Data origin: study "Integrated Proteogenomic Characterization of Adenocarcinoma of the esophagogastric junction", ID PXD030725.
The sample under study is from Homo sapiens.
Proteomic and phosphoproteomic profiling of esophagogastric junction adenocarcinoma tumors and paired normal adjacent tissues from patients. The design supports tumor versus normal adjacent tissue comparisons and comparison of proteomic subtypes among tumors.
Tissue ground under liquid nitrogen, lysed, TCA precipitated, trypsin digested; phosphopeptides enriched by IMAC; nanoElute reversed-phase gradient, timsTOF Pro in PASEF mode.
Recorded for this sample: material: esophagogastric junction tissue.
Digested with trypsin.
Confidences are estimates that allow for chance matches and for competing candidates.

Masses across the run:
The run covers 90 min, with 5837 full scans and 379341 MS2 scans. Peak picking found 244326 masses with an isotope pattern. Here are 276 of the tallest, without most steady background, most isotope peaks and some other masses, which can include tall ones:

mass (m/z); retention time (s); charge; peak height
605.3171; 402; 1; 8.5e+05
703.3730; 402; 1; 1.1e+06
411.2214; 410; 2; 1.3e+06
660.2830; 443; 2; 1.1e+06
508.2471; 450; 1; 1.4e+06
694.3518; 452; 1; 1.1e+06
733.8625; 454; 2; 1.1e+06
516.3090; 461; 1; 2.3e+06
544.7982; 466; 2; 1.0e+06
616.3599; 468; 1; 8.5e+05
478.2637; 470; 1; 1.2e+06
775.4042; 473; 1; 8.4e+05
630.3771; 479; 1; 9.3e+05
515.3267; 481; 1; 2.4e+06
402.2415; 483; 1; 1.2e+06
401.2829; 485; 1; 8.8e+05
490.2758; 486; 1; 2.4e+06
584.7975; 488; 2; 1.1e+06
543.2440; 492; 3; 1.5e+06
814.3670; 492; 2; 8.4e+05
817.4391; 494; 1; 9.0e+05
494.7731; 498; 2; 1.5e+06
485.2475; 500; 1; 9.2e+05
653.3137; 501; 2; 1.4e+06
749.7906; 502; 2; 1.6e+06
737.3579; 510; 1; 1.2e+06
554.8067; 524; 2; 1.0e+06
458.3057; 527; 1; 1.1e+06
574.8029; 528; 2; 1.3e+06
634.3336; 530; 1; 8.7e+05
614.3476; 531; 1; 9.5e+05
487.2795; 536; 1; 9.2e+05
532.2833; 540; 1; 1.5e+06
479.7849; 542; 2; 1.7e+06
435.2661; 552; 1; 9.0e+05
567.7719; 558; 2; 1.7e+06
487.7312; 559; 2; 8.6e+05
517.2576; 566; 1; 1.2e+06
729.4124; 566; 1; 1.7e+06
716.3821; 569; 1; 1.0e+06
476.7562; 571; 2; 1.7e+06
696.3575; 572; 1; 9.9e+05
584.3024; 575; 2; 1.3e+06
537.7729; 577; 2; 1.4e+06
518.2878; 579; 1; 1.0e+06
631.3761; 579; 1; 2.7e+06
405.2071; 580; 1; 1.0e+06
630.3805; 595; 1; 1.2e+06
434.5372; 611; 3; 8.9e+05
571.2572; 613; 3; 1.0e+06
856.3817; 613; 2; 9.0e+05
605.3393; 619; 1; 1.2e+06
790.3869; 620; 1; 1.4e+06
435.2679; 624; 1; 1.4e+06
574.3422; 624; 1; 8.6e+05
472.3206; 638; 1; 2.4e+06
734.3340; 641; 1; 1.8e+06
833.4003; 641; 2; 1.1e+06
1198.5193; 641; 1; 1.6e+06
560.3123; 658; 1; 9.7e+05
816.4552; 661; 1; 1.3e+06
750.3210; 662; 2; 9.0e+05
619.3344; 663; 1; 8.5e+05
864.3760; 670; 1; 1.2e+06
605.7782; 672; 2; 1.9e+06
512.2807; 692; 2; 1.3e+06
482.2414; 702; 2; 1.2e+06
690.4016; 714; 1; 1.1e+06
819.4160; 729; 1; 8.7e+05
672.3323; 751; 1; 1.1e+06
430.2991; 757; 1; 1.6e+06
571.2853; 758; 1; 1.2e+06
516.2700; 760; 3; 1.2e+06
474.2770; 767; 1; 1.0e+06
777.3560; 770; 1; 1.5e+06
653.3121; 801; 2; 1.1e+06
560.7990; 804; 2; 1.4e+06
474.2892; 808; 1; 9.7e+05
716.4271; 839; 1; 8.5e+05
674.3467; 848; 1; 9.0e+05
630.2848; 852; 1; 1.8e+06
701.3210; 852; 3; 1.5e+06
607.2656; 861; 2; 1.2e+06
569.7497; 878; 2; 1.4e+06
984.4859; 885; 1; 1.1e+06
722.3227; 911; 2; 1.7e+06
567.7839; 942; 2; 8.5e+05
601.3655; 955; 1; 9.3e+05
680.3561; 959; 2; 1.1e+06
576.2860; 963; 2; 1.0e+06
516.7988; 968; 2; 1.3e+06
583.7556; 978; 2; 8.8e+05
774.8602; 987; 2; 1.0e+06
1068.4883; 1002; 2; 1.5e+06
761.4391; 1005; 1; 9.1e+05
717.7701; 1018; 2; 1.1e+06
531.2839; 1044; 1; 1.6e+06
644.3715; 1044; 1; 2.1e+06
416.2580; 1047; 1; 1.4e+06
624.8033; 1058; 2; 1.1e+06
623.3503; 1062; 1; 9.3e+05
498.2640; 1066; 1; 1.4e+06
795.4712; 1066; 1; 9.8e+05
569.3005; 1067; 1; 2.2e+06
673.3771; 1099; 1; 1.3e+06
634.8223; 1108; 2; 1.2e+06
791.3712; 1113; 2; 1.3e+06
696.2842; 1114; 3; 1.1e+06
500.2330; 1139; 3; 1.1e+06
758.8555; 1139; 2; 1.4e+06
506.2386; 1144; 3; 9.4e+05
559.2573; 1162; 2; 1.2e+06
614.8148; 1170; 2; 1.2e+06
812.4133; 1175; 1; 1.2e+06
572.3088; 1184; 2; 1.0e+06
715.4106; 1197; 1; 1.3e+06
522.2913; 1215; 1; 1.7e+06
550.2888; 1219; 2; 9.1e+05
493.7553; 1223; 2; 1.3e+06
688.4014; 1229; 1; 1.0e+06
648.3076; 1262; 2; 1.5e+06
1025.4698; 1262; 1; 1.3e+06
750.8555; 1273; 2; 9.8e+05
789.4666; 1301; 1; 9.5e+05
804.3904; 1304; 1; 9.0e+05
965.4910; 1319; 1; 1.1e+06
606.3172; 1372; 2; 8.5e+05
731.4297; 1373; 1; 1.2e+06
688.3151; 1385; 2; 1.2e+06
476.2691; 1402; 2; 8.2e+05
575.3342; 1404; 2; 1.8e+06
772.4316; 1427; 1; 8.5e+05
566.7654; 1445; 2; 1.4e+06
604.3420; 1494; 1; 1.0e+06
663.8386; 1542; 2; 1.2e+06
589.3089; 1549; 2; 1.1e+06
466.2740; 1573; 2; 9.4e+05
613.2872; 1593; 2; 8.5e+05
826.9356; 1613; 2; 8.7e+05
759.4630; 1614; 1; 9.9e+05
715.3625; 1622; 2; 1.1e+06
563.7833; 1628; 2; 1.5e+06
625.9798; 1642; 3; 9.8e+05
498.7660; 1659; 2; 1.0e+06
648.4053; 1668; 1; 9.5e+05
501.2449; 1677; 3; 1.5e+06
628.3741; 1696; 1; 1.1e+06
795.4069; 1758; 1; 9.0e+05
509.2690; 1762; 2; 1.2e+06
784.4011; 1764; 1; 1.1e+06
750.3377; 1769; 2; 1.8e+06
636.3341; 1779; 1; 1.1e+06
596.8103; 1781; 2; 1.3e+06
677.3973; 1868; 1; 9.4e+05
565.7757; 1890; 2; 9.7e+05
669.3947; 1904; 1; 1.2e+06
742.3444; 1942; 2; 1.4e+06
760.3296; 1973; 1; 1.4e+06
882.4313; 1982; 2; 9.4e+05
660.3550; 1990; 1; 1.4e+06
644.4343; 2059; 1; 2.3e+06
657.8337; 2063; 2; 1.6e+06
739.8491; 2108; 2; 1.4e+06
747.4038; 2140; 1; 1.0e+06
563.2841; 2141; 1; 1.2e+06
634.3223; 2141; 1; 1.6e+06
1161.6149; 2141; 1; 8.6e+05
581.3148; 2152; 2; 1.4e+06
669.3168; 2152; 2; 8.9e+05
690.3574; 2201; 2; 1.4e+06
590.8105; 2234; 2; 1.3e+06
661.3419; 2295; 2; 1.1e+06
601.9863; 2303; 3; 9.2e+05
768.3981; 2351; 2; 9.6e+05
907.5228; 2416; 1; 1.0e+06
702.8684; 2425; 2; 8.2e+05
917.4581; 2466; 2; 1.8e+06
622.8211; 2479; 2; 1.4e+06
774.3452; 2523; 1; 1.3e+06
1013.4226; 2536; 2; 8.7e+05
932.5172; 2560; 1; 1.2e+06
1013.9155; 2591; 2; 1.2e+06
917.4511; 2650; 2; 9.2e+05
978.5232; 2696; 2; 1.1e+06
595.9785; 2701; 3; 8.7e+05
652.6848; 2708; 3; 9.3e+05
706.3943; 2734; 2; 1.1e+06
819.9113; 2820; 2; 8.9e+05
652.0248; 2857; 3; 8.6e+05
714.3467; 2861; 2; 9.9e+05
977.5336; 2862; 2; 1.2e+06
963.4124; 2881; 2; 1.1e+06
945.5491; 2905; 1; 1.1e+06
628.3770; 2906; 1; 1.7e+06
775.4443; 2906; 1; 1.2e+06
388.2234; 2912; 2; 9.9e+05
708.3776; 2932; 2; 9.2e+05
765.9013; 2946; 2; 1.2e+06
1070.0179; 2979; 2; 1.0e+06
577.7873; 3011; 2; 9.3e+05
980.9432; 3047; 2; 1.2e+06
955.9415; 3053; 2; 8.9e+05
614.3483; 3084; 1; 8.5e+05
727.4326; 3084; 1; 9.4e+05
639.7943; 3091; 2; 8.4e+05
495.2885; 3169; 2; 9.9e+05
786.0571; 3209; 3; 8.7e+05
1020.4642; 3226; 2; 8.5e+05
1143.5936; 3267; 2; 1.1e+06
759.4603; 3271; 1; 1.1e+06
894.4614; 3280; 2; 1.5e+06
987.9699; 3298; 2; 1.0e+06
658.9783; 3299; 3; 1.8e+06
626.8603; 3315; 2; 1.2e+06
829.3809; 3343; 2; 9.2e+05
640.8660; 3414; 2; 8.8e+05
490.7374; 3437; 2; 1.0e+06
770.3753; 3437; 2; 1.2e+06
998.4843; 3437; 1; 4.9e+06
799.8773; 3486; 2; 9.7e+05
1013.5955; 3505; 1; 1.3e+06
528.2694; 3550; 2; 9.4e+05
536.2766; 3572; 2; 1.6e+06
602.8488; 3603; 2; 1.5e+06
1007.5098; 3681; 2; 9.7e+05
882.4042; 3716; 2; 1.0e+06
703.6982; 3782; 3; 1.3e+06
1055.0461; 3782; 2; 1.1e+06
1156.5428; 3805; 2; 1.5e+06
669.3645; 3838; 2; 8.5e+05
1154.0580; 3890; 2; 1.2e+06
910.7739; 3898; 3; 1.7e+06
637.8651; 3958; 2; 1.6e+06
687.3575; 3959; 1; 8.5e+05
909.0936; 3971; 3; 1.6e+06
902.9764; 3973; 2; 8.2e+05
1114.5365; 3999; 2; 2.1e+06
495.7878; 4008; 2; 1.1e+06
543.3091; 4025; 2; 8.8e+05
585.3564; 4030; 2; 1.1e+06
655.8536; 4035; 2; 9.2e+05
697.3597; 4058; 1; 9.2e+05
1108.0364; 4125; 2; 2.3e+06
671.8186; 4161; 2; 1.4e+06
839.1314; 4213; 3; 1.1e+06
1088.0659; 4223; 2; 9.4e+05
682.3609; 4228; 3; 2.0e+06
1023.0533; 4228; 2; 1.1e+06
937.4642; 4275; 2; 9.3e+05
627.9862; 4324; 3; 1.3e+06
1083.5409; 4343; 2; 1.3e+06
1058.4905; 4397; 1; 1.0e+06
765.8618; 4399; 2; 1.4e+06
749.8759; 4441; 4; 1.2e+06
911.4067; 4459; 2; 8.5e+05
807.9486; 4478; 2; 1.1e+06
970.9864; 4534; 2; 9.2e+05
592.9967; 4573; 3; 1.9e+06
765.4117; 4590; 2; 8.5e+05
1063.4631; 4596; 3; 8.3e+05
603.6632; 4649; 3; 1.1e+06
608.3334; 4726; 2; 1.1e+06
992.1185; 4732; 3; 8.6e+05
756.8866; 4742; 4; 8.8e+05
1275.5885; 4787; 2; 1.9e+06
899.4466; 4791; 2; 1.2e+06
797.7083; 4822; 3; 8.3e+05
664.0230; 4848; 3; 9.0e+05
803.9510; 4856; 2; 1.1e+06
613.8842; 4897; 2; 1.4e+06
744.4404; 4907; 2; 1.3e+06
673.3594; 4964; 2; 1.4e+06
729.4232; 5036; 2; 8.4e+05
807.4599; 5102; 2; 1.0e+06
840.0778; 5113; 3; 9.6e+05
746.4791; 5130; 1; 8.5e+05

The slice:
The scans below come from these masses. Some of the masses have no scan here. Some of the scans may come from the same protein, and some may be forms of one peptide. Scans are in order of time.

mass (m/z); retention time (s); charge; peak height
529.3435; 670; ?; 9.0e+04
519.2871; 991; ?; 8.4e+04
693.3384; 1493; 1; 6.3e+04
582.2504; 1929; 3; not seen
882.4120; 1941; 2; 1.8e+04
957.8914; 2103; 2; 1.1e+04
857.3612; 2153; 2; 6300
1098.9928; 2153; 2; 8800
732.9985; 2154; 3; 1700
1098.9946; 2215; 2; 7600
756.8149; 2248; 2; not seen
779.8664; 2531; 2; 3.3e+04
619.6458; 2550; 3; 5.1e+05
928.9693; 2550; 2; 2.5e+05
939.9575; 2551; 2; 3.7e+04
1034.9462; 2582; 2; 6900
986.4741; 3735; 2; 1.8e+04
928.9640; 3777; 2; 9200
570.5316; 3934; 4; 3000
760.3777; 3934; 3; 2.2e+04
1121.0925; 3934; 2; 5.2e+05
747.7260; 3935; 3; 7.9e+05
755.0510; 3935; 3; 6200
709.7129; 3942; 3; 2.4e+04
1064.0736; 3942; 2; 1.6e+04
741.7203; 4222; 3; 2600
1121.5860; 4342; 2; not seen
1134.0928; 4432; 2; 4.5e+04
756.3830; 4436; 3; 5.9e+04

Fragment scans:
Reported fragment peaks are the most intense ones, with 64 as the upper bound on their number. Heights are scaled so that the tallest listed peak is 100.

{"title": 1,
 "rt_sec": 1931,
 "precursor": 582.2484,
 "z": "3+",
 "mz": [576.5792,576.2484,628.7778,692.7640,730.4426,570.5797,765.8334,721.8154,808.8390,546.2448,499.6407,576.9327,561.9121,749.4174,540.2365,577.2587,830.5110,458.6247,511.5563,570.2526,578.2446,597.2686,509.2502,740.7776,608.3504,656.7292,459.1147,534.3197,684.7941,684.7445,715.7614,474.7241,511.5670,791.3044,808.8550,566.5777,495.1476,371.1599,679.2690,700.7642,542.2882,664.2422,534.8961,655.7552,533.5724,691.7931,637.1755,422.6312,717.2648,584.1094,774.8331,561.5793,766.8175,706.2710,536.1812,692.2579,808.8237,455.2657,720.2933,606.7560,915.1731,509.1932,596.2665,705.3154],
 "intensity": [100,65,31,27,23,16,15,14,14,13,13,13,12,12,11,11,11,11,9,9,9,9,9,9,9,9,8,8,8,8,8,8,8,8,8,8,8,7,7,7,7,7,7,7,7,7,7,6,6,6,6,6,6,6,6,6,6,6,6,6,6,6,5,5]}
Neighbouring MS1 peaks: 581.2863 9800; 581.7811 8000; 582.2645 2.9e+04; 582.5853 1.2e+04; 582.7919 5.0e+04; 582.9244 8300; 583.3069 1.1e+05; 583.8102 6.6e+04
Shortlist: unknown

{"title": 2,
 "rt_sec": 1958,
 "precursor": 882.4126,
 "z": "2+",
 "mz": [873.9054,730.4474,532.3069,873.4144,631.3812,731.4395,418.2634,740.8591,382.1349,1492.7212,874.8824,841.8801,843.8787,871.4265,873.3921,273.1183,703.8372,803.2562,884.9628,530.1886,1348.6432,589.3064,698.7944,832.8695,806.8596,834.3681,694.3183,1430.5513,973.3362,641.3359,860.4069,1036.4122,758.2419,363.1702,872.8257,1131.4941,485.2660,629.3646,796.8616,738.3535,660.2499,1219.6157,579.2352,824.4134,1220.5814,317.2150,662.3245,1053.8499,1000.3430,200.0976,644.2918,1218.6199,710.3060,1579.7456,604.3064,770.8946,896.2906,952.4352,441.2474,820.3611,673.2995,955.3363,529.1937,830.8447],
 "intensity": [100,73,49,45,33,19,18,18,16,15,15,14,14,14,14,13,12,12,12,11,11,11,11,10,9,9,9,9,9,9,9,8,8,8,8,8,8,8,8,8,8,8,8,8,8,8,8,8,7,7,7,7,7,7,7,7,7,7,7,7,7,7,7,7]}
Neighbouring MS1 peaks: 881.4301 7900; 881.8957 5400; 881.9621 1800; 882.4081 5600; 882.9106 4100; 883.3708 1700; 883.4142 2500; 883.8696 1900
Shortlist:
1. [Carbamidomethyl]-QSSGENC[Carbamidomethyl]DVVVNTLGK (0.75)
Matched peaks:
ion	m/z
y3	317.2150
y4	418.2634
y5	532.3069
y6	631.3812
y7	730.4474
y11	1218.6199
b2	273.1183
b6	660.2499
y13-NH3++	694.3183
b5-NH3	529.1937
b7-NH3	803.2562
prec-H2O++	873.4144
prec-NH3++	873.9054
y11 isotope	1219.6157

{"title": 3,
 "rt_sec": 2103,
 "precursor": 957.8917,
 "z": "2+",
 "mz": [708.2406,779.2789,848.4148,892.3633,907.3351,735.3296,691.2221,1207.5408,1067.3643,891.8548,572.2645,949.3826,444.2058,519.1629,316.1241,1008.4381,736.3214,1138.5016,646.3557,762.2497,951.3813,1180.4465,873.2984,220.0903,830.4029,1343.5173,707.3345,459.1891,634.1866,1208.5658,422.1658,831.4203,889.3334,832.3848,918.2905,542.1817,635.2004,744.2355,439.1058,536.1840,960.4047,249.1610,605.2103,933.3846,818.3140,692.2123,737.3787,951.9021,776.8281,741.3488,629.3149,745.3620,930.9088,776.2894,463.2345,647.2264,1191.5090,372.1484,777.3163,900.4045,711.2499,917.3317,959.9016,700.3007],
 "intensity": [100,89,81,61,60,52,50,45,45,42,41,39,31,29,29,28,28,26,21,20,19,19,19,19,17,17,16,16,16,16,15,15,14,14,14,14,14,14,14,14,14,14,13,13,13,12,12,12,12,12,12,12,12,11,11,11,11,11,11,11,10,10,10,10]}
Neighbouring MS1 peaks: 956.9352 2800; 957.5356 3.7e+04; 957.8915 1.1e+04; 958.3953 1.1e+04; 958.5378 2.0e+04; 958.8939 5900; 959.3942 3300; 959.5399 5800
Shortlist:
1. LSDAGQYLC[Carbamidomethyl]QAGDDSNSN (0.90)
Matched peaks:
ion	m/z
y2	220.0903
y7	708.2406
y8	779.2789
y9	907.3351
y10	1067.3643
y11	1180.4465
y12	1343.5173
b5	444.2058
b6	572.2645
b7	735.3296
b8	848.4148
b9	1008.4381
b11	1207.5408
y3-H2O	316.1241
y5-NH3	519.1629
y6-NH3	634.1866
y7-NH3	691.2221
y8-NH3	762.2497
y9-H2O	889.3334
b8-H2O	830.4029
a7	707.3345
prec-NH3++	949.3826
internal DAGQ	372.1484

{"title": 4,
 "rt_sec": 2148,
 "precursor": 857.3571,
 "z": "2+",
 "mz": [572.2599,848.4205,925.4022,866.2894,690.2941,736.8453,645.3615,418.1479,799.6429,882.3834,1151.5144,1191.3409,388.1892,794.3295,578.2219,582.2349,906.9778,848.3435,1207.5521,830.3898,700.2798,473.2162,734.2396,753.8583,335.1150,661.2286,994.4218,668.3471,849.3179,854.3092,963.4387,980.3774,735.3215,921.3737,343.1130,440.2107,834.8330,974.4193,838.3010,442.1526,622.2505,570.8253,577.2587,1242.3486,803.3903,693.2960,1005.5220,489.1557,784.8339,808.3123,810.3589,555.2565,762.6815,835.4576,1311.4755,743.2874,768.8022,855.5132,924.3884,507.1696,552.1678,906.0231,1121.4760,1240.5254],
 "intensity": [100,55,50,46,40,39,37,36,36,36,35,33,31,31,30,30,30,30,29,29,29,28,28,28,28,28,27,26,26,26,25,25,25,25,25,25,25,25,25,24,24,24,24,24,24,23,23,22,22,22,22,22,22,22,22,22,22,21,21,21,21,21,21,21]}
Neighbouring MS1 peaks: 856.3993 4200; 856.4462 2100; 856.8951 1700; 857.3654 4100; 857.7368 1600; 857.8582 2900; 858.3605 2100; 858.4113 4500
Relative to scan 3, the neutral mass is about 201.07 Da lighter. The peaks in common include that scan's b6, b7, b8 and b11. Moved by the same mass: scan 3's y7 to 507.1696 (y5 here), y10 to 866.2894 (y8 here).
Shortlist:
1. LSDAGQYLC[Carbamidomethyl]QAGDDSN (0.60)
Matched peaks:
ion	m/z
y3	335.1150
y5	507.1696
y8	866.2894
b6	572.2599
b7	735.3215
b8	848.4205
b11	1207.5521
y5-H2O	489.1557
b8-H2O	830.3898
prec-H2O++	848.3435
internal LC[Carbamidomethyl]QA	473.2162

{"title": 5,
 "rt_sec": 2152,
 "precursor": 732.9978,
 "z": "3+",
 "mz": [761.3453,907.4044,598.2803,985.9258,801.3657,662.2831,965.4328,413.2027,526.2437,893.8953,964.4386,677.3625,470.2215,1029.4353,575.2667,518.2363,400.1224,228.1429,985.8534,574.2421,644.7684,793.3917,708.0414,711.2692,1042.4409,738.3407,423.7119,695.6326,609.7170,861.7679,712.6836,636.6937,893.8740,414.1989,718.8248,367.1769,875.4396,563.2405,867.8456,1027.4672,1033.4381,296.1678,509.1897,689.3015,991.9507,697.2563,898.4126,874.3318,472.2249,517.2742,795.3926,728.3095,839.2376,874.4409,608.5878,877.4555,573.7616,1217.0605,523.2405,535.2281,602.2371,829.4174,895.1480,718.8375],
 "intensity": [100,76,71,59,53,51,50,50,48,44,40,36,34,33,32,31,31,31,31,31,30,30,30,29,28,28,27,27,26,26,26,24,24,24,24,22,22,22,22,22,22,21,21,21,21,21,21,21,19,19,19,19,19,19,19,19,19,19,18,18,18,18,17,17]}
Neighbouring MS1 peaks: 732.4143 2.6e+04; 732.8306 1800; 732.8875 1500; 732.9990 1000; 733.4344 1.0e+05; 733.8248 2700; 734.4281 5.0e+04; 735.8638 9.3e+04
Shortlist:
1. [Delta:H(2)C(2)]-LSDAGQYLC[Carbamidomethyl]QAGDDSNSNKK (0.90)
Matched peaks:
ion	m/z
y6	677.3625
y8	907.4044
y9	964.4386
y10++	518.2363
y12++	662.2831
y13++	718.8248
y18++	985.9258
y19++	1029.4353
b4	413.2027
b5	470.2215
b6	598.2803
b7	761.3453
b8	874.4409
y11-NH3++	573.7616

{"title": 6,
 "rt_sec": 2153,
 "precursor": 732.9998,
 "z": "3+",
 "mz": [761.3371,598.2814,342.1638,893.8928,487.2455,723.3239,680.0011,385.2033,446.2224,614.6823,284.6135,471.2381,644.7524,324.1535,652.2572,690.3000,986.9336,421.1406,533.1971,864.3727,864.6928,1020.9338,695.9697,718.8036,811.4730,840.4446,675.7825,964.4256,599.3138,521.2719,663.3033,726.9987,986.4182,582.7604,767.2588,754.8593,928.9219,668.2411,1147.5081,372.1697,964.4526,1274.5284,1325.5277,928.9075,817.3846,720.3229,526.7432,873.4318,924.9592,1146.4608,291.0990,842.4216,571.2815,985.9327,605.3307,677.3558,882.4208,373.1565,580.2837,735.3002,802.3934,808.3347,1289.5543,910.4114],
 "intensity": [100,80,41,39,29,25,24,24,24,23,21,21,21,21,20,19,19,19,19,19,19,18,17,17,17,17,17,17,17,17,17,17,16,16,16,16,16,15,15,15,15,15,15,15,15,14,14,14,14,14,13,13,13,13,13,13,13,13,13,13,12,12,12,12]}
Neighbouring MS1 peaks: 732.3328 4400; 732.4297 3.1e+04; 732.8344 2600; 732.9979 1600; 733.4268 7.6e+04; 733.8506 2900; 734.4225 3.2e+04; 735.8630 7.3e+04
Shortlist:
1. [Delta:H(2)C(2)]-LSDAGQYLC[Carbamidomethyl]QAGDDSNSNKK (0.40)
Matched peaks:
ion	m/z
y6	677.3558
y9	964.4256
y15++	864.3727
y18++	985.9327
b3	342.1638
b6	598.2814
b7	761.3371
y19-NH3++	1020.9338
b3-H2O	324.1535
prec-H2O+++	726.9987

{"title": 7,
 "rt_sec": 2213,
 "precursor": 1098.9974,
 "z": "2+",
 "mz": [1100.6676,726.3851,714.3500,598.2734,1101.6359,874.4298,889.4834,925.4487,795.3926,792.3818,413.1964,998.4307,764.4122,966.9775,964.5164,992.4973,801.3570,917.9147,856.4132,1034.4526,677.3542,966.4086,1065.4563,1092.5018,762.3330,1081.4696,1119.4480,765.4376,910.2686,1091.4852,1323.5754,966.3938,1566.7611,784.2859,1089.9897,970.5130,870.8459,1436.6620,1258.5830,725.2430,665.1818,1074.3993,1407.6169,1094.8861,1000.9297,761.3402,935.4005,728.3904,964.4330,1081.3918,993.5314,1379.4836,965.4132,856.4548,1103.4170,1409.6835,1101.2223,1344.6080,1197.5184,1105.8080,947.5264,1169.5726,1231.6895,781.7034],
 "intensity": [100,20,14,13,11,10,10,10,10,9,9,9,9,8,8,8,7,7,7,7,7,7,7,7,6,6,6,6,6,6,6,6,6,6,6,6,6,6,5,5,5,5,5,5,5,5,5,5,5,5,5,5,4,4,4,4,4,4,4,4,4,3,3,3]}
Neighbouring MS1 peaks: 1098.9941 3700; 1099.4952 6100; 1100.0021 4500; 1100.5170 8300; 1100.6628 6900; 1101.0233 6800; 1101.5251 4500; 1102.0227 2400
Shortlist:
1. [Delta:H(2)C(2)]-LSDAGQYLC[Carbamidomethyl]QAGDDSNSNKK (0.40)
Matched peaks:
ion	m/z
y6	677.3542
y7	792.3818
y9	964.4330
y12	1323.5754
y13	1436.6620
b4	413.1964
b6	598.2734
b7	761.3402
b8	874.4298
b9	1034.4526
b8-H2O	856.4132
prec-H2O++	1089.9897

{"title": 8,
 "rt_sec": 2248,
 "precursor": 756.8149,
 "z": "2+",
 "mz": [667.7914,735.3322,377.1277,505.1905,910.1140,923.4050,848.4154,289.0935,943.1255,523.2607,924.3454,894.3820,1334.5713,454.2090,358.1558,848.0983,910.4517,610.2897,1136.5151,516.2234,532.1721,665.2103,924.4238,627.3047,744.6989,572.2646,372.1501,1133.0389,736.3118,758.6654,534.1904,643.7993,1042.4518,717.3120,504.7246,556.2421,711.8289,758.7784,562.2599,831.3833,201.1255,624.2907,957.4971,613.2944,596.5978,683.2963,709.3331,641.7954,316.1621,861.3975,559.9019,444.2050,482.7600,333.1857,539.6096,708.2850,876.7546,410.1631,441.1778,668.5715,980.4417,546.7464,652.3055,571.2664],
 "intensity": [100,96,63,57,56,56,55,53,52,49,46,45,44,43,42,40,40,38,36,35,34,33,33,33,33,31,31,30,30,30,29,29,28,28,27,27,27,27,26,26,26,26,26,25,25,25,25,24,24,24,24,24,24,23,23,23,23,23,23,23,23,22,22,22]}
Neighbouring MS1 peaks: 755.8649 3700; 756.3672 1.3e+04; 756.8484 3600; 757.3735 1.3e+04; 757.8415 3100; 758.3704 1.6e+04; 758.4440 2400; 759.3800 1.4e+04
Relative to scan 3, the neutral mass is about 402.15 Da lighter. The peaks in common include scan 3's b5, b6, b7 and b8. Shifted by that mass: that scan's y8 to 377.1277 (y4 here), y9 to 505.1905 (y5 here), y10 to 665.2103 (y6 here).
Shortlist:
1. LSDAGQYLC[Carbamidomethyl]QAGDD (0.99)
Matched peaks:
ion	m/z
y4	377.1277
y5	505.1905
y6	665.2103
b2	201.1255
b5	444.2050
b6	572.2646
b7	735.3322
b8	848.4154
b10	1136.5151
y8-NH3	924.3454
b7-H2O	717.3120
b8-NH3	831.3833
internal DAGQ	372.1501

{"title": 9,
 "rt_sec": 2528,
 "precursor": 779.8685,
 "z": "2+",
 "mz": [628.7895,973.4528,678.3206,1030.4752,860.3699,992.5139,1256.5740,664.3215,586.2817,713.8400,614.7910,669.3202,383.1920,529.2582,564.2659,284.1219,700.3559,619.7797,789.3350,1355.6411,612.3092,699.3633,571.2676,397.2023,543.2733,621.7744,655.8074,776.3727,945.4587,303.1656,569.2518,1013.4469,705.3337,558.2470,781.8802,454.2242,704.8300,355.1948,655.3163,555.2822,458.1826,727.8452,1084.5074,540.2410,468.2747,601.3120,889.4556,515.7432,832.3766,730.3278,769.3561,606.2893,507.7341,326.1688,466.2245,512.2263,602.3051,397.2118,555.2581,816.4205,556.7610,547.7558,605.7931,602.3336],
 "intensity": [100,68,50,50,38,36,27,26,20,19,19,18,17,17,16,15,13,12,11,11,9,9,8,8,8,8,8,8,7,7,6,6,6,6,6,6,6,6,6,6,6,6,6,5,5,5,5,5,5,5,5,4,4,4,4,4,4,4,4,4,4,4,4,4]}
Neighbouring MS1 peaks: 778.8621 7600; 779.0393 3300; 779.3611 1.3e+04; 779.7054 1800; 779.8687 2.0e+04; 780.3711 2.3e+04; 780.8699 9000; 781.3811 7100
Shortlist:
1. GSVTFHC[Carbamidomethyl]ALGPEVAN (0.99)
Matched peaks:
ion	m/z
y3	303.1656
y5	529.2582
y6	586.2817
y7	699.3633
b7	789.3350
b8	860.3699
b9	973.4528
b10	1030.4752
b10++	515.7432
b11++	564.2659
b12	1256.5740
b12++	628.7895
b13	1355.6411
b13++	678.3206
b14++	713.8400
y5-NH3	512.2263
y6-NH3	569.2518
b11-H2O++	555.2581
b12-H2O++	619.7797
b13-H2O++	669.3202
b14-H2O++	704.8300
a8	832.3766
a9	945.4587
internal GPE	284.1219
internal PEV	326.1688
internal GPEV	383.1920
b14-H2O++ isotope	705.3337

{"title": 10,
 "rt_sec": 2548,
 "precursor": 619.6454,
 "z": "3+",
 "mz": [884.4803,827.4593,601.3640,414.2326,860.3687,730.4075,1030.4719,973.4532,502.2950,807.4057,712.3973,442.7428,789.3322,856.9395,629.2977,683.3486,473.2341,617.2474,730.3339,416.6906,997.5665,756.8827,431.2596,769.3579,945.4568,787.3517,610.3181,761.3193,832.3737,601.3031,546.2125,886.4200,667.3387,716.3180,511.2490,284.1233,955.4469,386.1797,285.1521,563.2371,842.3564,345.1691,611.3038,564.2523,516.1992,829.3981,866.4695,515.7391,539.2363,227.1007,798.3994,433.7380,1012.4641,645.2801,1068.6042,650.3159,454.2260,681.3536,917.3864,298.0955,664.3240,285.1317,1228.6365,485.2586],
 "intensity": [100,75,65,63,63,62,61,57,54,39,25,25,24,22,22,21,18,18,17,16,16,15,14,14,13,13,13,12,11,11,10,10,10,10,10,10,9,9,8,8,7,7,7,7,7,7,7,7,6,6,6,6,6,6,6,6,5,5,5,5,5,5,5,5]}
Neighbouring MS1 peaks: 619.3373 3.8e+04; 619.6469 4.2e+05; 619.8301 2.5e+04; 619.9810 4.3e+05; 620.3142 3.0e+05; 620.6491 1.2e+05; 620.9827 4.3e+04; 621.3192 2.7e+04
Compared with scan 9, the neutral mass is about 298.19 Da heavier. The peaks in common include scan 9's b7, b8, b9, b10 and b10++. Shifted by that mass: scan 9's y3 to 601.3640 (y6 here), y5 to 827.4593 (y8 here), y6 to 884.4803 (y9 here), y7 to 997.5665 (y10 here).
Shortlist:
1. GSVTFHC[Carbamidomethyl]ALGPEVANVAK (0.99)
Matched peaks:
ion	m/z
y4	431.2596
y5	502.2950
y6	601.3640
y7	730.4075
y8	827.4593
y8++	414.2326
y9	884.4803
y9++	442.7428
y10	997.5665
y11	1068.6042
y12	1228.6365
y13++	683.3486
y14++	756.8827
y15++	807.4057
y16++	856.9395
b6	629.2977
b7	789.3322
b8	860.3687
b9	973.4532
b10	1030.4719
b10++	515.7391
y7-H2O	712.3973
y9-H2O	866.4695
y9-H2O++	433.7380
y15-H2O++	798.3994
b8-H2O	842.3564
b9-H2O	955.4469
b10-H2O	1012.4641
a6	601.3031
a8	832.3737
a9	945.4568
internal PE	227.1007
internal GPE	284.1233
internal FH	285.1317
internal VAN	285.1521
internal HC[Carbamidomethyl]	298.0955
internal TFH	386.1797
internal PEVAN	511.2490
internal FHC[Carbamidomethyl]A	516.1992
internal TFHC[Carbamidomethyl]	546.2125
internal PEVANV	610.3181

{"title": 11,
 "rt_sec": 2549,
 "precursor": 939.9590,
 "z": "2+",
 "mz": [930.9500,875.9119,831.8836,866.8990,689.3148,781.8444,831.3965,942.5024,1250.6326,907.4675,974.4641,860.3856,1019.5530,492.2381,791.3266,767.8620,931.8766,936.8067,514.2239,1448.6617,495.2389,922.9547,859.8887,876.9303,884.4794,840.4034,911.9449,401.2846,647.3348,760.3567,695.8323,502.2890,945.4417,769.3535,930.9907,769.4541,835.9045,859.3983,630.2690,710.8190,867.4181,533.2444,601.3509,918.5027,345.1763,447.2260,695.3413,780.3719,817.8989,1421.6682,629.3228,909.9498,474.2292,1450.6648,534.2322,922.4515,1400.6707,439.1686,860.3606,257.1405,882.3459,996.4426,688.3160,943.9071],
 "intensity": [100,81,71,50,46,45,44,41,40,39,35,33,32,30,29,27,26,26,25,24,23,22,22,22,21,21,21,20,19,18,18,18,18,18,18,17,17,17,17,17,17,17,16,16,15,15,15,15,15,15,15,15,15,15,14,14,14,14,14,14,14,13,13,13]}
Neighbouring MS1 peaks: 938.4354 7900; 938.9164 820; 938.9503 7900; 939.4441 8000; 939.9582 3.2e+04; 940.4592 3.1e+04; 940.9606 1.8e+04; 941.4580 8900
Relative to scan 10, this peptide measures about 21.99 Da heavier. Recurring here: that scan's b8 and y5. Shifted by that mass, divided by the ion's charge: scan 10's y10 to 1019.5530, y12 to 1250.6326, y14++ to 767.8620.
Shortlist:
1. GSVTFHC[Carbamidomethyl]ALGPEVANVAK with a sodium ion in place of a proton (+21.982 Da); the site is not settled (0.90)
Matched peaks:
ion	m/z
y5	502.2890
y10	1019.5530
y12	1250.6326
y14++	767.8620
b4	345.1763
b5	492.2381
b8	860.3606
b13++	689.3148
b14	1448.6617
b15++	781.8444
b16++	831.3965
b17++	866.8990
b5-H2O	474.2292
prec-H2O++	930.9500

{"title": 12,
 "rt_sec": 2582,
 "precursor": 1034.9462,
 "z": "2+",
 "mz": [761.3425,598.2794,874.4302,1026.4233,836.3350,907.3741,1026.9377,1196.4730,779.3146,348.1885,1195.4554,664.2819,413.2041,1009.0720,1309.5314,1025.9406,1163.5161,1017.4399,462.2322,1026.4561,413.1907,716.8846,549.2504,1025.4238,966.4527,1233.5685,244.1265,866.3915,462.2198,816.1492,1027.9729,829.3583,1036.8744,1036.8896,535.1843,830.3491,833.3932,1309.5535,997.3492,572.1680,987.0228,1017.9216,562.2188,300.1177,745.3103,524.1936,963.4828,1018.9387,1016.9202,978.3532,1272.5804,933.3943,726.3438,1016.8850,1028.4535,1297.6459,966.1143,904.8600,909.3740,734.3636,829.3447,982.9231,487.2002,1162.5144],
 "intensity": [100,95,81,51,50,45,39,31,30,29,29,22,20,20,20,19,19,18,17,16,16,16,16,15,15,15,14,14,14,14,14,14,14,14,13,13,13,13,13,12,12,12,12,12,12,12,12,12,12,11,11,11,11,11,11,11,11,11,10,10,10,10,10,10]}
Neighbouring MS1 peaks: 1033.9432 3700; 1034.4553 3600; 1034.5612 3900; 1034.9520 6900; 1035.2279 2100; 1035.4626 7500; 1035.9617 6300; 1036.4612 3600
Compared with scan 5, the neutral mass is about 128.09 Da lighter. Recurring here: that scan's b4, b6, b7 and b8. Shifted by that mass: that scan's y8 to 779.3146 (y7 here), y9 to 836.3350 (y8 here).
Shortlist:
1. [Delta:H(2)C(2)]-LSDAGQYLC[Carbamidomethyl]QAGDDSNSNK (0.90)
Matched peaks:
ion	m/z
y3	348.1885
y4	462.2322
y6	664.2819
y7	779.3146
y8	836.3350
y9	907.3741
y11	1195.4554
b4	413.2041
b6	598.2794
b7	761.3425
b8	874.4302
b10	1162.5144
b11	1233.5685
y2-NH3	244.1265
b9-NH3	1017.4399
b12-H2O	1272.5804
prec-H2O++	1025.9406
prec-NH3++	1026.4233

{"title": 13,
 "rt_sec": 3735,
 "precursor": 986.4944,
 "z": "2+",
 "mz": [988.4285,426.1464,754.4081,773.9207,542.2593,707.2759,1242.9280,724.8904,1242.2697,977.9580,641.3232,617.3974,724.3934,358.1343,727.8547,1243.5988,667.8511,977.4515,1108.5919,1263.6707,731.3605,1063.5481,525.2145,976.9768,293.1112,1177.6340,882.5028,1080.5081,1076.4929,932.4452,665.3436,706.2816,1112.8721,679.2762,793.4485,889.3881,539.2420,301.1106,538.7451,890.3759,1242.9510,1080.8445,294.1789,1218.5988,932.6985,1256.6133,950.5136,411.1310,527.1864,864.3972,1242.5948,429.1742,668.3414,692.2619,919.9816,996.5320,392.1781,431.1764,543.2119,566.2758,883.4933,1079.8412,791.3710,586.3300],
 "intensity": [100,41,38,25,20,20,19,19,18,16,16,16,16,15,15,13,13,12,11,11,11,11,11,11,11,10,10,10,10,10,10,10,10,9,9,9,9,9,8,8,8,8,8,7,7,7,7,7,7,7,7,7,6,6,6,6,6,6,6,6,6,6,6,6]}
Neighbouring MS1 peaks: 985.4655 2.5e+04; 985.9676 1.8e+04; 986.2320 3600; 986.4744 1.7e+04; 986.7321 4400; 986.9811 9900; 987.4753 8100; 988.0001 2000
Shortlist:
1. NADLQVLKPEPELVYED (0.99)
Matched peaks:
ion	m/z
y3	426.1464
y4	525.2145
y7	864.3972
y10	1218.5988
b3	301.1106
b5	542.2593
b6	641.3232
b7	754.4081
b8	882.5028
b10	1108.5919
b12++	667.8511
b13++	724.3934
b14++	773.9207
b16++	919.9816
internal VYE	392.1781
internal PELVYE	731.3605
b13++ isotope	724.8904

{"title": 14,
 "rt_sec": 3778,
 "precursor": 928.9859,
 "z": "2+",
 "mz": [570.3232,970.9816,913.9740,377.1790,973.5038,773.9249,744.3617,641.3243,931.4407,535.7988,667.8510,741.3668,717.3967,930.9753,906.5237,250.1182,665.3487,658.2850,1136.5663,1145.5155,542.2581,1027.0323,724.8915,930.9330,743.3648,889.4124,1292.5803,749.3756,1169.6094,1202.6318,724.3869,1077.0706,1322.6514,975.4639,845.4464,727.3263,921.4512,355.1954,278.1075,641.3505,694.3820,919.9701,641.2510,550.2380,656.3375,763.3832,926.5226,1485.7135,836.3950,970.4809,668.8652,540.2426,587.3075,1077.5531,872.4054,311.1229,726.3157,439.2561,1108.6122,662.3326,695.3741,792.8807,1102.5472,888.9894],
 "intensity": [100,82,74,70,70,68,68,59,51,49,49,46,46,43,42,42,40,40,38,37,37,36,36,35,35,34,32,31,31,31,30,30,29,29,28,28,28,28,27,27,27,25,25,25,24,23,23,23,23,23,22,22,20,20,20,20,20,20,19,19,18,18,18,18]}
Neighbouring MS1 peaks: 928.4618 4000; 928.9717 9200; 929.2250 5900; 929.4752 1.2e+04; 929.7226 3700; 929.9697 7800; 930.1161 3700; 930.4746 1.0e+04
Against scan 13, this peptide measures about 115.02 Da lighter. Recurring here: that scan's b5, b6, b12++, b13++ and b14++. Shifted by that mass: scan 13's y3 to 311.1229 (y2 here), y7 to 749.3756 (y6 here).
Shortlist:
1. NADLQVLKPEPELVYE (0.70)
Matched peaks:
ion	m/z
y2	311.1229
y6	749.3756
y8	975.4639
b5	542.2581
b6	641.3243
b12++	667.8510
b13++	724.3869
b14++	773.9249
prec-H2O++	919.9701
b13++ isotope	724.8915

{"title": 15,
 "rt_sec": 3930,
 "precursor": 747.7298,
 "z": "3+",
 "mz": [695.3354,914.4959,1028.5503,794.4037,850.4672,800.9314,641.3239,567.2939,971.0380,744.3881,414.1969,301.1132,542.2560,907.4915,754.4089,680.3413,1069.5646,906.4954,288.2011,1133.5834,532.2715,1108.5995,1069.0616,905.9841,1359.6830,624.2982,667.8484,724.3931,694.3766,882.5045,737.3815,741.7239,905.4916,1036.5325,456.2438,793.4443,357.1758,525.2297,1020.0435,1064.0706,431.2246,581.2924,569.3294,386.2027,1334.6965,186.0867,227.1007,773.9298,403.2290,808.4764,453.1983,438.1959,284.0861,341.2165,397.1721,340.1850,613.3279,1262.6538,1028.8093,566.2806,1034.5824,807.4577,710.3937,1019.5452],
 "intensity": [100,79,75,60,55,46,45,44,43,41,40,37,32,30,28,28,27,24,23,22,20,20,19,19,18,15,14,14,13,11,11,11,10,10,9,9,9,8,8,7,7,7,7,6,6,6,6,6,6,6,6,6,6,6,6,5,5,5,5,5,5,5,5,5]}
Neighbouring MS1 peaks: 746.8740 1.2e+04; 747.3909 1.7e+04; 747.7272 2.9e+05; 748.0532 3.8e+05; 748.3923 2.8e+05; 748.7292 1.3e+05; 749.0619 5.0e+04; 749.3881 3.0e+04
Compared with scan 13, this peptide measures about 269.19 Da heavier. Recurring here: that scan's b5, b6, b7, b8, b10, b12++, b13++ and b14++. Shifted by that mass: that scan's y3 to 695.3354 (y5 here), y4 to 794.4037 (y6 here), y7 to 1133.5834 (y9 here).
Shortlist:
1. NADLQVLKPEPELVYEDLR (0.99)
Matched peaks:
ion	m/z
y2	288.2011
y3	403.2290
y4	532.2715
y5	695.3354
y6	794.4037
y7	907.4915
y8	1036.5325
y9	1133.5834
y9++	567.2939
y11	1359.6830
y11++	680.3413
y12++	744.3881
y13++	800.9314
y14++	850.4672
y15++	914.4959
y16++	971.0380
y17++	1028.5503
y18++	1064.0706
b2	186.0867
b3	301.1132
b4	414.1969
b5	542.2560
b6	641.3239
b7	754.4089
b8	882.5045
b10	1108.5995
b12	1334.6965
b12++	667.8484
b13++	724.3931
b14++	773.9298
y3-NH3	386.2027
y15-H2O++	905.4916
y15-NH3++	905.9841
y17-H2O++	1019.5452
y17-NH3++	1020.0435
b3-NH3	284.0861
b4-NH3	397.1721
b5-NH3	525.2297
b6-NH3	624.2982
b7-NH3	737.3815
a6	613.3279
prec-H2O+++	741.7239
internal PE	227.1007
internal PEL	340.1850
internal LQV	341.2165
internal DLQ	357.1758
internal PEPE	453.1983
internal DLQV	456.2438
internal PEPEL	566.2806

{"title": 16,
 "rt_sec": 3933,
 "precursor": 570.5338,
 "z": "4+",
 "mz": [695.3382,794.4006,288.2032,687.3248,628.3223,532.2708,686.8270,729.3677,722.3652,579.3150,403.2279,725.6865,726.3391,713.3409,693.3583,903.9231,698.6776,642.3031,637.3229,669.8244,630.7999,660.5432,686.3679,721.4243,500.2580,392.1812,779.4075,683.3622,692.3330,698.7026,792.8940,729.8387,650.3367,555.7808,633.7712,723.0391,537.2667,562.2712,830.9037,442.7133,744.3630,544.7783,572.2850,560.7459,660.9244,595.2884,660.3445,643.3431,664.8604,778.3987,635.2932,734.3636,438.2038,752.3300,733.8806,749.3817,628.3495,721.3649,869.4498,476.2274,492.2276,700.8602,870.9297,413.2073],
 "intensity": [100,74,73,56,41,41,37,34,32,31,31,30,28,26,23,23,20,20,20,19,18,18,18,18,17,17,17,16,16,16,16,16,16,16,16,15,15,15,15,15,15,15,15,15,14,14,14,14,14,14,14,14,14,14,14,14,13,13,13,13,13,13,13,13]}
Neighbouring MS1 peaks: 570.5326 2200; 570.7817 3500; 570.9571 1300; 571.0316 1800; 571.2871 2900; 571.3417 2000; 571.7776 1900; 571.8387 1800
Compared with scan 15, this peptide measures about 37.94 Da heavier. Shared peaks include that scan's y2, y3, y4, y5 and y6. Moved by the same mass, divided by the ion's charge: that scan's b12++ to 686.8270, b14++ to 792.8940, y14++ to 869.4498.
Shortlist:
1. NADLQVLKPEPELVYEDLR with a calcium ion in place of two protons (+37.947 Da); the site is not settled (0.90)
Matched peaks:
ion	m/z
y2	288.2032
y3	403.2279
y4	532.2708
y5	695.3382
y6	794.4006
y14++	869.4498
y16+++	660.3445
y17+++	698.6776
y18+++	722.3652
b12++	686.8270
b14++	792.8940
b13-H2O++	734.3636
internal VYE	392.1812
b12++ isotope	687.3248

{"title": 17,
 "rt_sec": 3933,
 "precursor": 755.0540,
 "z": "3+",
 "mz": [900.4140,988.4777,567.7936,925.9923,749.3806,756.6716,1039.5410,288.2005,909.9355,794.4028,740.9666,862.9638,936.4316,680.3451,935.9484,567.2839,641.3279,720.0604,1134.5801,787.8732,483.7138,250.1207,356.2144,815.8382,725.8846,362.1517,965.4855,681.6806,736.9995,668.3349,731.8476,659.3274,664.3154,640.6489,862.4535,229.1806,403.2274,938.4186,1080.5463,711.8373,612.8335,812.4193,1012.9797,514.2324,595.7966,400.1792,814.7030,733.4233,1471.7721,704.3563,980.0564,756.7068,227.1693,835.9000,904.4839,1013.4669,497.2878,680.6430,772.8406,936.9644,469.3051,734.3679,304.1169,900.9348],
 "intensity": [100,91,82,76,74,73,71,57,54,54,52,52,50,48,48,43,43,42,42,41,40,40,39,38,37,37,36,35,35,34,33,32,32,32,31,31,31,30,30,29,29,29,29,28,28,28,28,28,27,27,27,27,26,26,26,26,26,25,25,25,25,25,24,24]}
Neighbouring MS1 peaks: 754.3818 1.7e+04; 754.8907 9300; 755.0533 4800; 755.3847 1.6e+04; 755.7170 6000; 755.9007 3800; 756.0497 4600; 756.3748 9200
Shortlist:
1. NADLQVLKPEPELVYEDLR, carrying a sodium ion in place of a proton (+21.982 Da) at an undetermined site (0.35)
Matched peaks:
ion	m/z
y2	288.2005
y3	403.2274
y6	794.4028
y11++	680.3451
y17++	1039.5410
b8	904.4839
b17++	988.4777
prec-NH3+++	749.3806

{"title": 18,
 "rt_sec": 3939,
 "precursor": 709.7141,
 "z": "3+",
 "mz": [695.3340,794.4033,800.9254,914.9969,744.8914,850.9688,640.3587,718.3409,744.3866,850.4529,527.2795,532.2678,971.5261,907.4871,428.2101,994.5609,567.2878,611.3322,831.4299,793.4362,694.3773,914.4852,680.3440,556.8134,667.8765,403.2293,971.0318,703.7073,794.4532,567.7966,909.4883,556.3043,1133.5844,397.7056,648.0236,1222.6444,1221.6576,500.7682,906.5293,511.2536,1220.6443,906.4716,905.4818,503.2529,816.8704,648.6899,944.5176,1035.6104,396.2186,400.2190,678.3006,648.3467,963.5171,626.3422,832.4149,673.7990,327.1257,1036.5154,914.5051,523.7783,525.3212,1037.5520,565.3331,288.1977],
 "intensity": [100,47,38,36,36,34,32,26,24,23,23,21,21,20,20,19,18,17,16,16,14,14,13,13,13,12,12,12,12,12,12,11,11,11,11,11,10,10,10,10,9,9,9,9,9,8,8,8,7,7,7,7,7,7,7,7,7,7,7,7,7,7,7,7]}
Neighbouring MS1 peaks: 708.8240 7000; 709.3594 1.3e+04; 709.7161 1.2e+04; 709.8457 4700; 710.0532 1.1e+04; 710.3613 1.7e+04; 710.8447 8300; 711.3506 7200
Compared with scan 15, the neutral mass is about 114.05 Da lighter. The peaks in common include that scan's y9, y9++, y11++, y12++, y13++, y14++, y15++ and y16++. Moved by the same mass: that scan's b5 to 428.2101 (b4 here), b6 to 527.2795 (b5 here), b7 to 640.3587 (b6 here), b10 to 994.5609 (b9 here), b12 to 1220.6443 (b11 here).
Shortlist:
1. ADLQVLKPEPELVYEDLR (0.99)
Matched peaks:
ion	m/z
y2	288.1977
y3	403.2293
y4	532.2678
y5	695.3340
y6	794.4033
y6++	397.7056
y7	907.4871
y8	1036.5154
y9	1133.5844
y9++	567.2878
y11++	680.3440
y12++	744.3866
y13++	800.9254
y14++	850.4529
y15++	914.5051
y16++	971.0318
b4	428.2101
b5	527.2795
b6	640.3587
b9	994.5609
b11	1220.6443
y5-NH3	678.3006
y15-H2O++	905.4818
a4	400.2190
prec-H2O+++	703.7073
y12++ isotope	744.8914
y16++ isotope	971.5261
b11 isotope	1221.6576

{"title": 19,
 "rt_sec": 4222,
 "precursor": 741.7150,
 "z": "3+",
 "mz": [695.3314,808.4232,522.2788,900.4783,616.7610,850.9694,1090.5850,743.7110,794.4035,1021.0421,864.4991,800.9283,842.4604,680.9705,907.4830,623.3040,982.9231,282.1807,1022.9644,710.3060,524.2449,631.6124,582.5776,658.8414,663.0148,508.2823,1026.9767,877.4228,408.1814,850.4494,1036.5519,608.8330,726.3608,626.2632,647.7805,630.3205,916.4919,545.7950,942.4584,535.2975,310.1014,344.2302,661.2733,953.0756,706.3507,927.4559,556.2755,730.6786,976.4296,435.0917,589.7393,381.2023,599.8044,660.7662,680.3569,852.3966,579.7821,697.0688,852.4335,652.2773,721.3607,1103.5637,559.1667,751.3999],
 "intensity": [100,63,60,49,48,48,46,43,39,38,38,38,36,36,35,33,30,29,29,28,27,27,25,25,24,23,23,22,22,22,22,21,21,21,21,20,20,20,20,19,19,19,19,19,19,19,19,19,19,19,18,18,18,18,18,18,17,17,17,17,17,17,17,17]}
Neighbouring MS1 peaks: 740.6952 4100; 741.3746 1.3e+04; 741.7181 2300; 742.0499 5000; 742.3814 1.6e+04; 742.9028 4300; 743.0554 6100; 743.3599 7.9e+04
Shortlist:
1. NAD[Dehydrated]LQVLKPEPELVYEDLR (0.35)
Matched peaks:
ion	m/z
y5	695.3314
y6	794.4035
y7	907.4830
y13++	800.9283
b5	524.2449
b10	1090.5850
b10++	545.7950
b12++	658.8414

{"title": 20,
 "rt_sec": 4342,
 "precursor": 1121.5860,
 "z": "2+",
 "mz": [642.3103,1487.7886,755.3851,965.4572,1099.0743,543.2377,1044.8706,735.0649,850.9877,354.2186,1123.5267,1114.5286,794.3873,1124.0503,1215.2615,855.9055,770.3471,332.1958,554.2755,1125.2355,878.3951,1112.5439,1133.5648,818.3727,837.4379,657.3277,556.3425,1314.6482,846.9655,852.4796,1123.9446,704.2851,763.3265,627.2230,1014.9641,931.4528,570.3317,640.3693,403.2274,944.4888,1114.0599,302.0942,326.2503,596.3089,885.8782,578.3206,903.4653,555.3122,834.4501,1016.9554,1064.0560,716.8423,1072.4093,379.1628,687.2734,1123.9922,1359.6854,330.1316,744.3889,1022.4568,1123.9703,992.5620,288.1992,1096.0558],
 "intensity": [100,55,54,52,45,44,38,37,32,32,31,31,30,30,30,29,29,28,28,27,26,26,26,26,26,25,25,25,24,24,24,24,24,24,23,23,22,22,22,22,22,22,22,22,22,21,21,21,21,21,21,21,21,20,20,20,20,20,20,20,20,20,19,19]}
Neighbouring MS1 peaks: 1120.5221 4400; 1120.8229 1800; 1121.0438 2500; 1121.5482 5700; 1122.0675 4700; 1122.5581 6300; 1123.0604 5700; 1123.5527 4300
Compared with scan 15, the neutral mass is about 0.99 Da heavier. The peaks in common include that scan's y2, y3, y6, y9, y11, y12++ and y18++. Shifted by that mass: that scan's b3 to 302.0942, b5 to 543.2377, b6 to 642.3103, b7 to 755.3851.
Shortlist:
1. N[Deamidated]ADLQVLKPEPELVYEDLR (0.99)
Matched peaks:
ion	m/z
y2	288.1992
y3	403.2274
y6	794.3873
y9	1133.5648
y11	1359.6854
y12	1487.7886
y12++	744.3889
y18++	1064.0560
b3	302.0942
b5	543.2377
b6	642.3103
b7	755.3851

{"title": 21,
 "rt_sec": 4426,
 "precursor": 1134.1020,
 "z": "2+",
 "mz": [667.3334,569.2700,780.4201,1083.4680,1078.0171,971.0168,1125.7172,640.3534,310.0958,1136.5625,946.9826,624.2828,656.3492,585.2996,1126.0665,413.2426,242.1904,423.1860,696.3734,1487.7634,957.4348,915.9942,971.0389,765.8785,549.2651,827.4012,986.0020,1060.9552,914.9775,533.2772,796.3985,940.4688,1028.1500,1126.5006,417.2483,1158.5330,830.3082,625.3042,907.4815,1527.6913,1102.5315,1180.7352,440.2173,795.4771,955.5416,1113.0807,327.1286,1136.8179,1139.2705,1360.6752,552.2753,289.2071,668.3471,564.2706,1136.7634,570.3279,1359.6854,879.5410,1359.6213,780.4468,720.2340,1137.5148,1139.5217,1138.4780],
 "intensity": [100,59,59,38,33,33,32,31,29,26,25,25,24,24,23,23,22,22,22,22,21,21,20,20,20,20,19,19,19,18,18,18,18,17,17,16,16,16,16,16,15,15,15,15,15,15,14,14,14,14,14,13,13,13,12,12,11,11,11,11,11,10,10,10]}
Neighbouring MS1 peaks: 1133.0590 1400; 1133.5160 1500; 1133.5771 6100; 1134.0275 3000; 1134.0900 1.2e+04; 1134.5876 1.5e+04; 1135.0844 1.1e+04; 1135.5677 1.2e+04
Shortlist:
1. [Delta:H(2)C(2)]-NADLQVLKPEPELVYEDLR (0.30)
Matched peaks:
ion	m/z
y7	907.4815
y11	1359.6854
y12	1487.7634
y16++	971.0389
b3	327.1286
b4	440.2173
b6	667.3334
b7	780.4201
b3-NH3	310.0958
b4-NH3	423.1860

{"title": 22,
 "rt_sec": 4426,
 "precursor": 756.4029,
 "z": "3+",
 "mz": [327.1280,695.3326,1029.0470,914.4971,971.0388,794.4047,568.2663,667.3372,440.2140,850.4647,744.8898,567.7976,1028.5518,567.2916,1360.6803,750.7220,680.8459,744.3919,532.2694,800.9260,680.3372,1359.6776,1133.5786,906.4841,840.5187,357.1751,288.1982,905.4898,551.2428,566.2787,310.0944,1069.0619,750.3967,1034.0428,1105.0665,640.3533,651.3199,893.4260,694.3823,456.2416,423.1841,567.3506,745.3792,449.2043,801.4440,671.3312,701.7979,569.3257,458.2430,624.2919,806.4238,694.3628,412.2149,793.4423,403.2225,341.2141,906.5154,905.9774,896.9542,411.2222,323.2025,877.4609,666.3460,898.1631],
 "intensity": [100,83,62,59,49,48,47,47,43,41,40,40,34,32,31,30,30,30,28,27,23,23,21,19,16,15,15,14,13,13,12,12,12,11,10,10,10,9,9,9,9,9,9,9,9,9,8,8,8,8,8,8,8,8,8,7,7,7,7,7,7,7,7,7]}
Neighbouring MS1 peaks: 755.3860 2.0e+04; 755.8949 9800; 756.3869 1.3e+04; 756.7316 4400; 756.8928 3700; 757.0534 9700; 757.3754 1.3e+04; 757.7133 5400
Against scan 15, the neutral mass is about 26.02 Da heavier. Recurring here: that scan's y11, y11++, y12++, y13++, y14++, y15++, y16++ and y17++. Moved by the same mass, divided by the ion's charge: scan 15's b3 to 327.1280, b4 to 440.2140, b5 to 568.2663, b6 to 667.3372, b12++ to 680.8459.
Shortlist:
1. [Delta:H(2)C(2)]-NADLQVLKPEPELVYEDLR (0.70)
Matched peaks:
ion	m/z
y2	288.1982
y3	403.2225
y4	532.2694
y5	695.3326
y6	794.4047
y9	1133.5786
y9++	567.2916
y11	1359.6776
y11++	680.3372
y12++	744.3919
y13++	800.9260
y14++	850.4647
y15++	914.4971
y16++	971.0388
y17++	1028.5518
b3	327.1280
b4	440.2140
b5	568.2663
b6	667.3372
b10++	567.7976
b12	1360.6803
b12++	680.8459
y11-H2O++	671.3312
y15-H2O++	905.4898
y15-NH3++	905.9774
b4-NH3	423.1841
b5-NH3	551.2428
a4	412.2149
prec-H2O+++	750.3967
prec-NH3+++	750.7220
internal LQV	341.2141
internal DLQ	357.1751
internal DLQV	456.2416
internal PEPEL	566.2787
y12++ isotope	744.8898
y17++ isotope	1029.0470

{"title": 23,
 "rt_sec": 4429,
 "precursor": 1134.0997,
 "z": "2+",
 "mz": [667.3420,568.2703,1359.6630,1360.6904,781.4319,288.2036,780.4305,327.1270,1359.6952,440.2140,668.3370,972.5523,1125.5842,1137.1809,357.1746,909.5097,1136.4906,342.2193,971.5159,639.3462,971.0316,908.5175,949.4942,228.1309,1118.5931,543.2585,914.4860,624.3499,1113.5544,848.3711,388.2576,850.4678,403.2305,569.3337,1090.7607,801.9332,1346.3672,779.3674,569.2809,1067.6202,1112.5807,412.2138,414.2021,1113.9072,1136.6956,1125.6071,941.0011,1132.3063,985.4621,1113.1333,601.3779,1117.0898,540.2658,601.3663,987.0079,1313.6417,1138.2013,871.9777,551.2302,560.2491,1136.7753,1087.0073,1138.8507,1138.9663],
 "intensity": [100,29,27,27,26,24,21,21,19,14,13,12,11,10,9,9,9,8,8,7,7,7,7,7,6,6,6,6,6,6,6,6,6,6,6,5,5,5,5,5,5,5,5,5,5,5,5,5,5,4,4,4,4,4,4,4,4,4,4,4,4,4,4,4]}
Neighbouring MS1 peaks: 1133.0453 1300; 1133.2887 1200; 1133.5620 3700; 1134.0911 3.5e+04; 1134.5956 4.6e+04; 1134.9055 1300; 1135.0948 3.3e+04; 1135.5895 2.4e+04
Compared with scan 15, this peptide measures about 26.02 Da heavier. The peaks in common include that scan's y2, y3, y11, y14++, y15++ and y16++. Moved by the same mass: scan 15's b3 to 327.1270, b4 to 440.2140, b5 to 568.2703, b6 to 667.3420, b7 to 780.4305.
Shortlist:
1. [Delta:H(2)C(2)]-NADLQVLKPEPELVYEDLR (0.90)
Matched peaks:
ion	m/z
y2	288.2036
y3	403.2305
y11	1359.6630
y14++	850.4678
y15++	914.4860
y16++	971.0316
b3	327.1270
b4	440.2140
b5	568.2703
b6	667.3420
b7	780.4305
b8	908.5175
b12	1360.6904
a6	639.3462
prec-NH3++	1125.5842
internal DLQ	357.1746

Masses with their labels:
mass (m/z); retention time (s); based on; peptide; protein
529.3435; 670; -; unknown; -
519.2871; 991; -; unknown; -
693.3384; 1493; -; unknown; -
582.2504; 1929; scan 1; unknown; -
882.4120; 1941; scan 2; [Carbamidomethyl]-QSSGENC[Carbamidomethyl]DVVVNTLGK (uncertain); PIGR, if the peptide is right
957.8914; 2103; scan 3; LSDAGQYLC[Carbamidomethyl]QAGDDSNSN; PIGR
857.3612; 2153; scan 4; LSDAGQYLC[Carbamidomethyl]QAGDDSN (uncertain); PIGR, if the peptide is right
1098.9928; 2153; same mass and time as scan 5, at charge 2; [Delta:H(2)C(2)]-LSDAGQYLC[Carbamidomethyl]QAGDDSNSNKK; PIGR
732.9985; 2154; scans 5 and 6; [Delta:H(2)C(2)]-LSDAGQYLC[Carbamidomethyl]QAGDDSNSNKK; PIGR
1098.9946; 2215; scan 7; [Delta:H(2)C(2)]-LSDAGQYLC[Carbamidomethyl]QAGDDSNSNKK (only a guess); PIGR, if the peptide is right
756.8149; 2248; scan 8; LSDAGQYLC[Carbamidomethyl]QAGDD; PIGR
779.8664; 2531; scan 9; GSVTFHC[Carbamidomethyl]ALGPEVAN; PIGR
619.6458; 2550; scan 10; GSVTFHC[Carbamidomethyl]ALGPEVANVAK; PIGR
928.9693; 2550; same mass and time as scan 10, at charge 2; GSVTFHC[Carbamidomethyl]ALGPEVANVAK; PIGR
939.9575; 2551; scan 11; GSVTFHC[Carbamidomethyl]ALGPEVANVAK with a sodium ion in place of a proton (+21.982 Da) (unlocalised); PIGR
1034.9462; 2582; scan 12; [Delta:H(2)C(2)]-LSDAGQYLC[Carbamidomethyl]QAGDDSNSNK; PIGR
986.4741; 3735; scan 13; NADLQVLKPEPELVYED; PIGR
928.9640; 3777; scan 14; NADLQVLKPEPELVYE (uncertain); PIGR, if the peptide is right
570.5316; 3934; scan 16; NADLQVLKPEPELVYEDLR with a calcium ion in place of two protons (+37.947 Da) (unlocalised); PIGR
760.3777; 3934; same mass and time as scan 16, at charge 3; NADLQVLKPEPELVYEDLR with a calcium ion in place of two protons (+37.947 Da) (unlocalised); PIGR
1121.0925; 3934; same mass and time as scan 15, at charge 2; NADLQVLKPEPELVYEDLR; PIGR
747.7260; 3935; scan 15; NADLQVLKPEPELVYEDLR; PIGR
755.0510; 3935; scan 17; NADLQVLKPEPELVYEDLR and a sodium ion in place of a proton (+21.982 Da), position not fixed by the fragments (only a guess); PIGR, if the peptide is right
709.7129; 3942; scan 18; ADLQVLKPEPELVYEDLR; PIGR
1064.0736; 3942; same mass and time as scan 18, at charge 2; ADLQVLKPEPELVYEDLR; PIGR
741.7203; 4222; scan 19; NAD[Dehydrated]LQVLKPEPELVYEDLR (only a guess); PIGR, if the peptide is right
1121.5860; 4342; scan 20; N[Deamidated]ADLQVLKPEPELVYEDLR; PIGR
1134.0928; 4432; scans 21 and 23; [Delta:H(2)C(2)]-NADLQVLKPEPELVYEDLR; PIGR
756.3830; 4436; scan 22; [Delta:H(2)C(2)]-NADLQVLKPEPELVYEDLR (uncertain); PIGR, if the peptide is right

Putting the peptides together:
- Scans 3, 5, 8, 9, 10, 11, 12, 13, 15, 16, 18, 20 and 23: 9 peptides of Polymeric immunoglobulin receptor (PIGR, P01833). These scans cover residues 212-268 of its 764 residues. Scans 2, 4, 6, 7, 14, 17, 19, 21 and 22 may belong here too.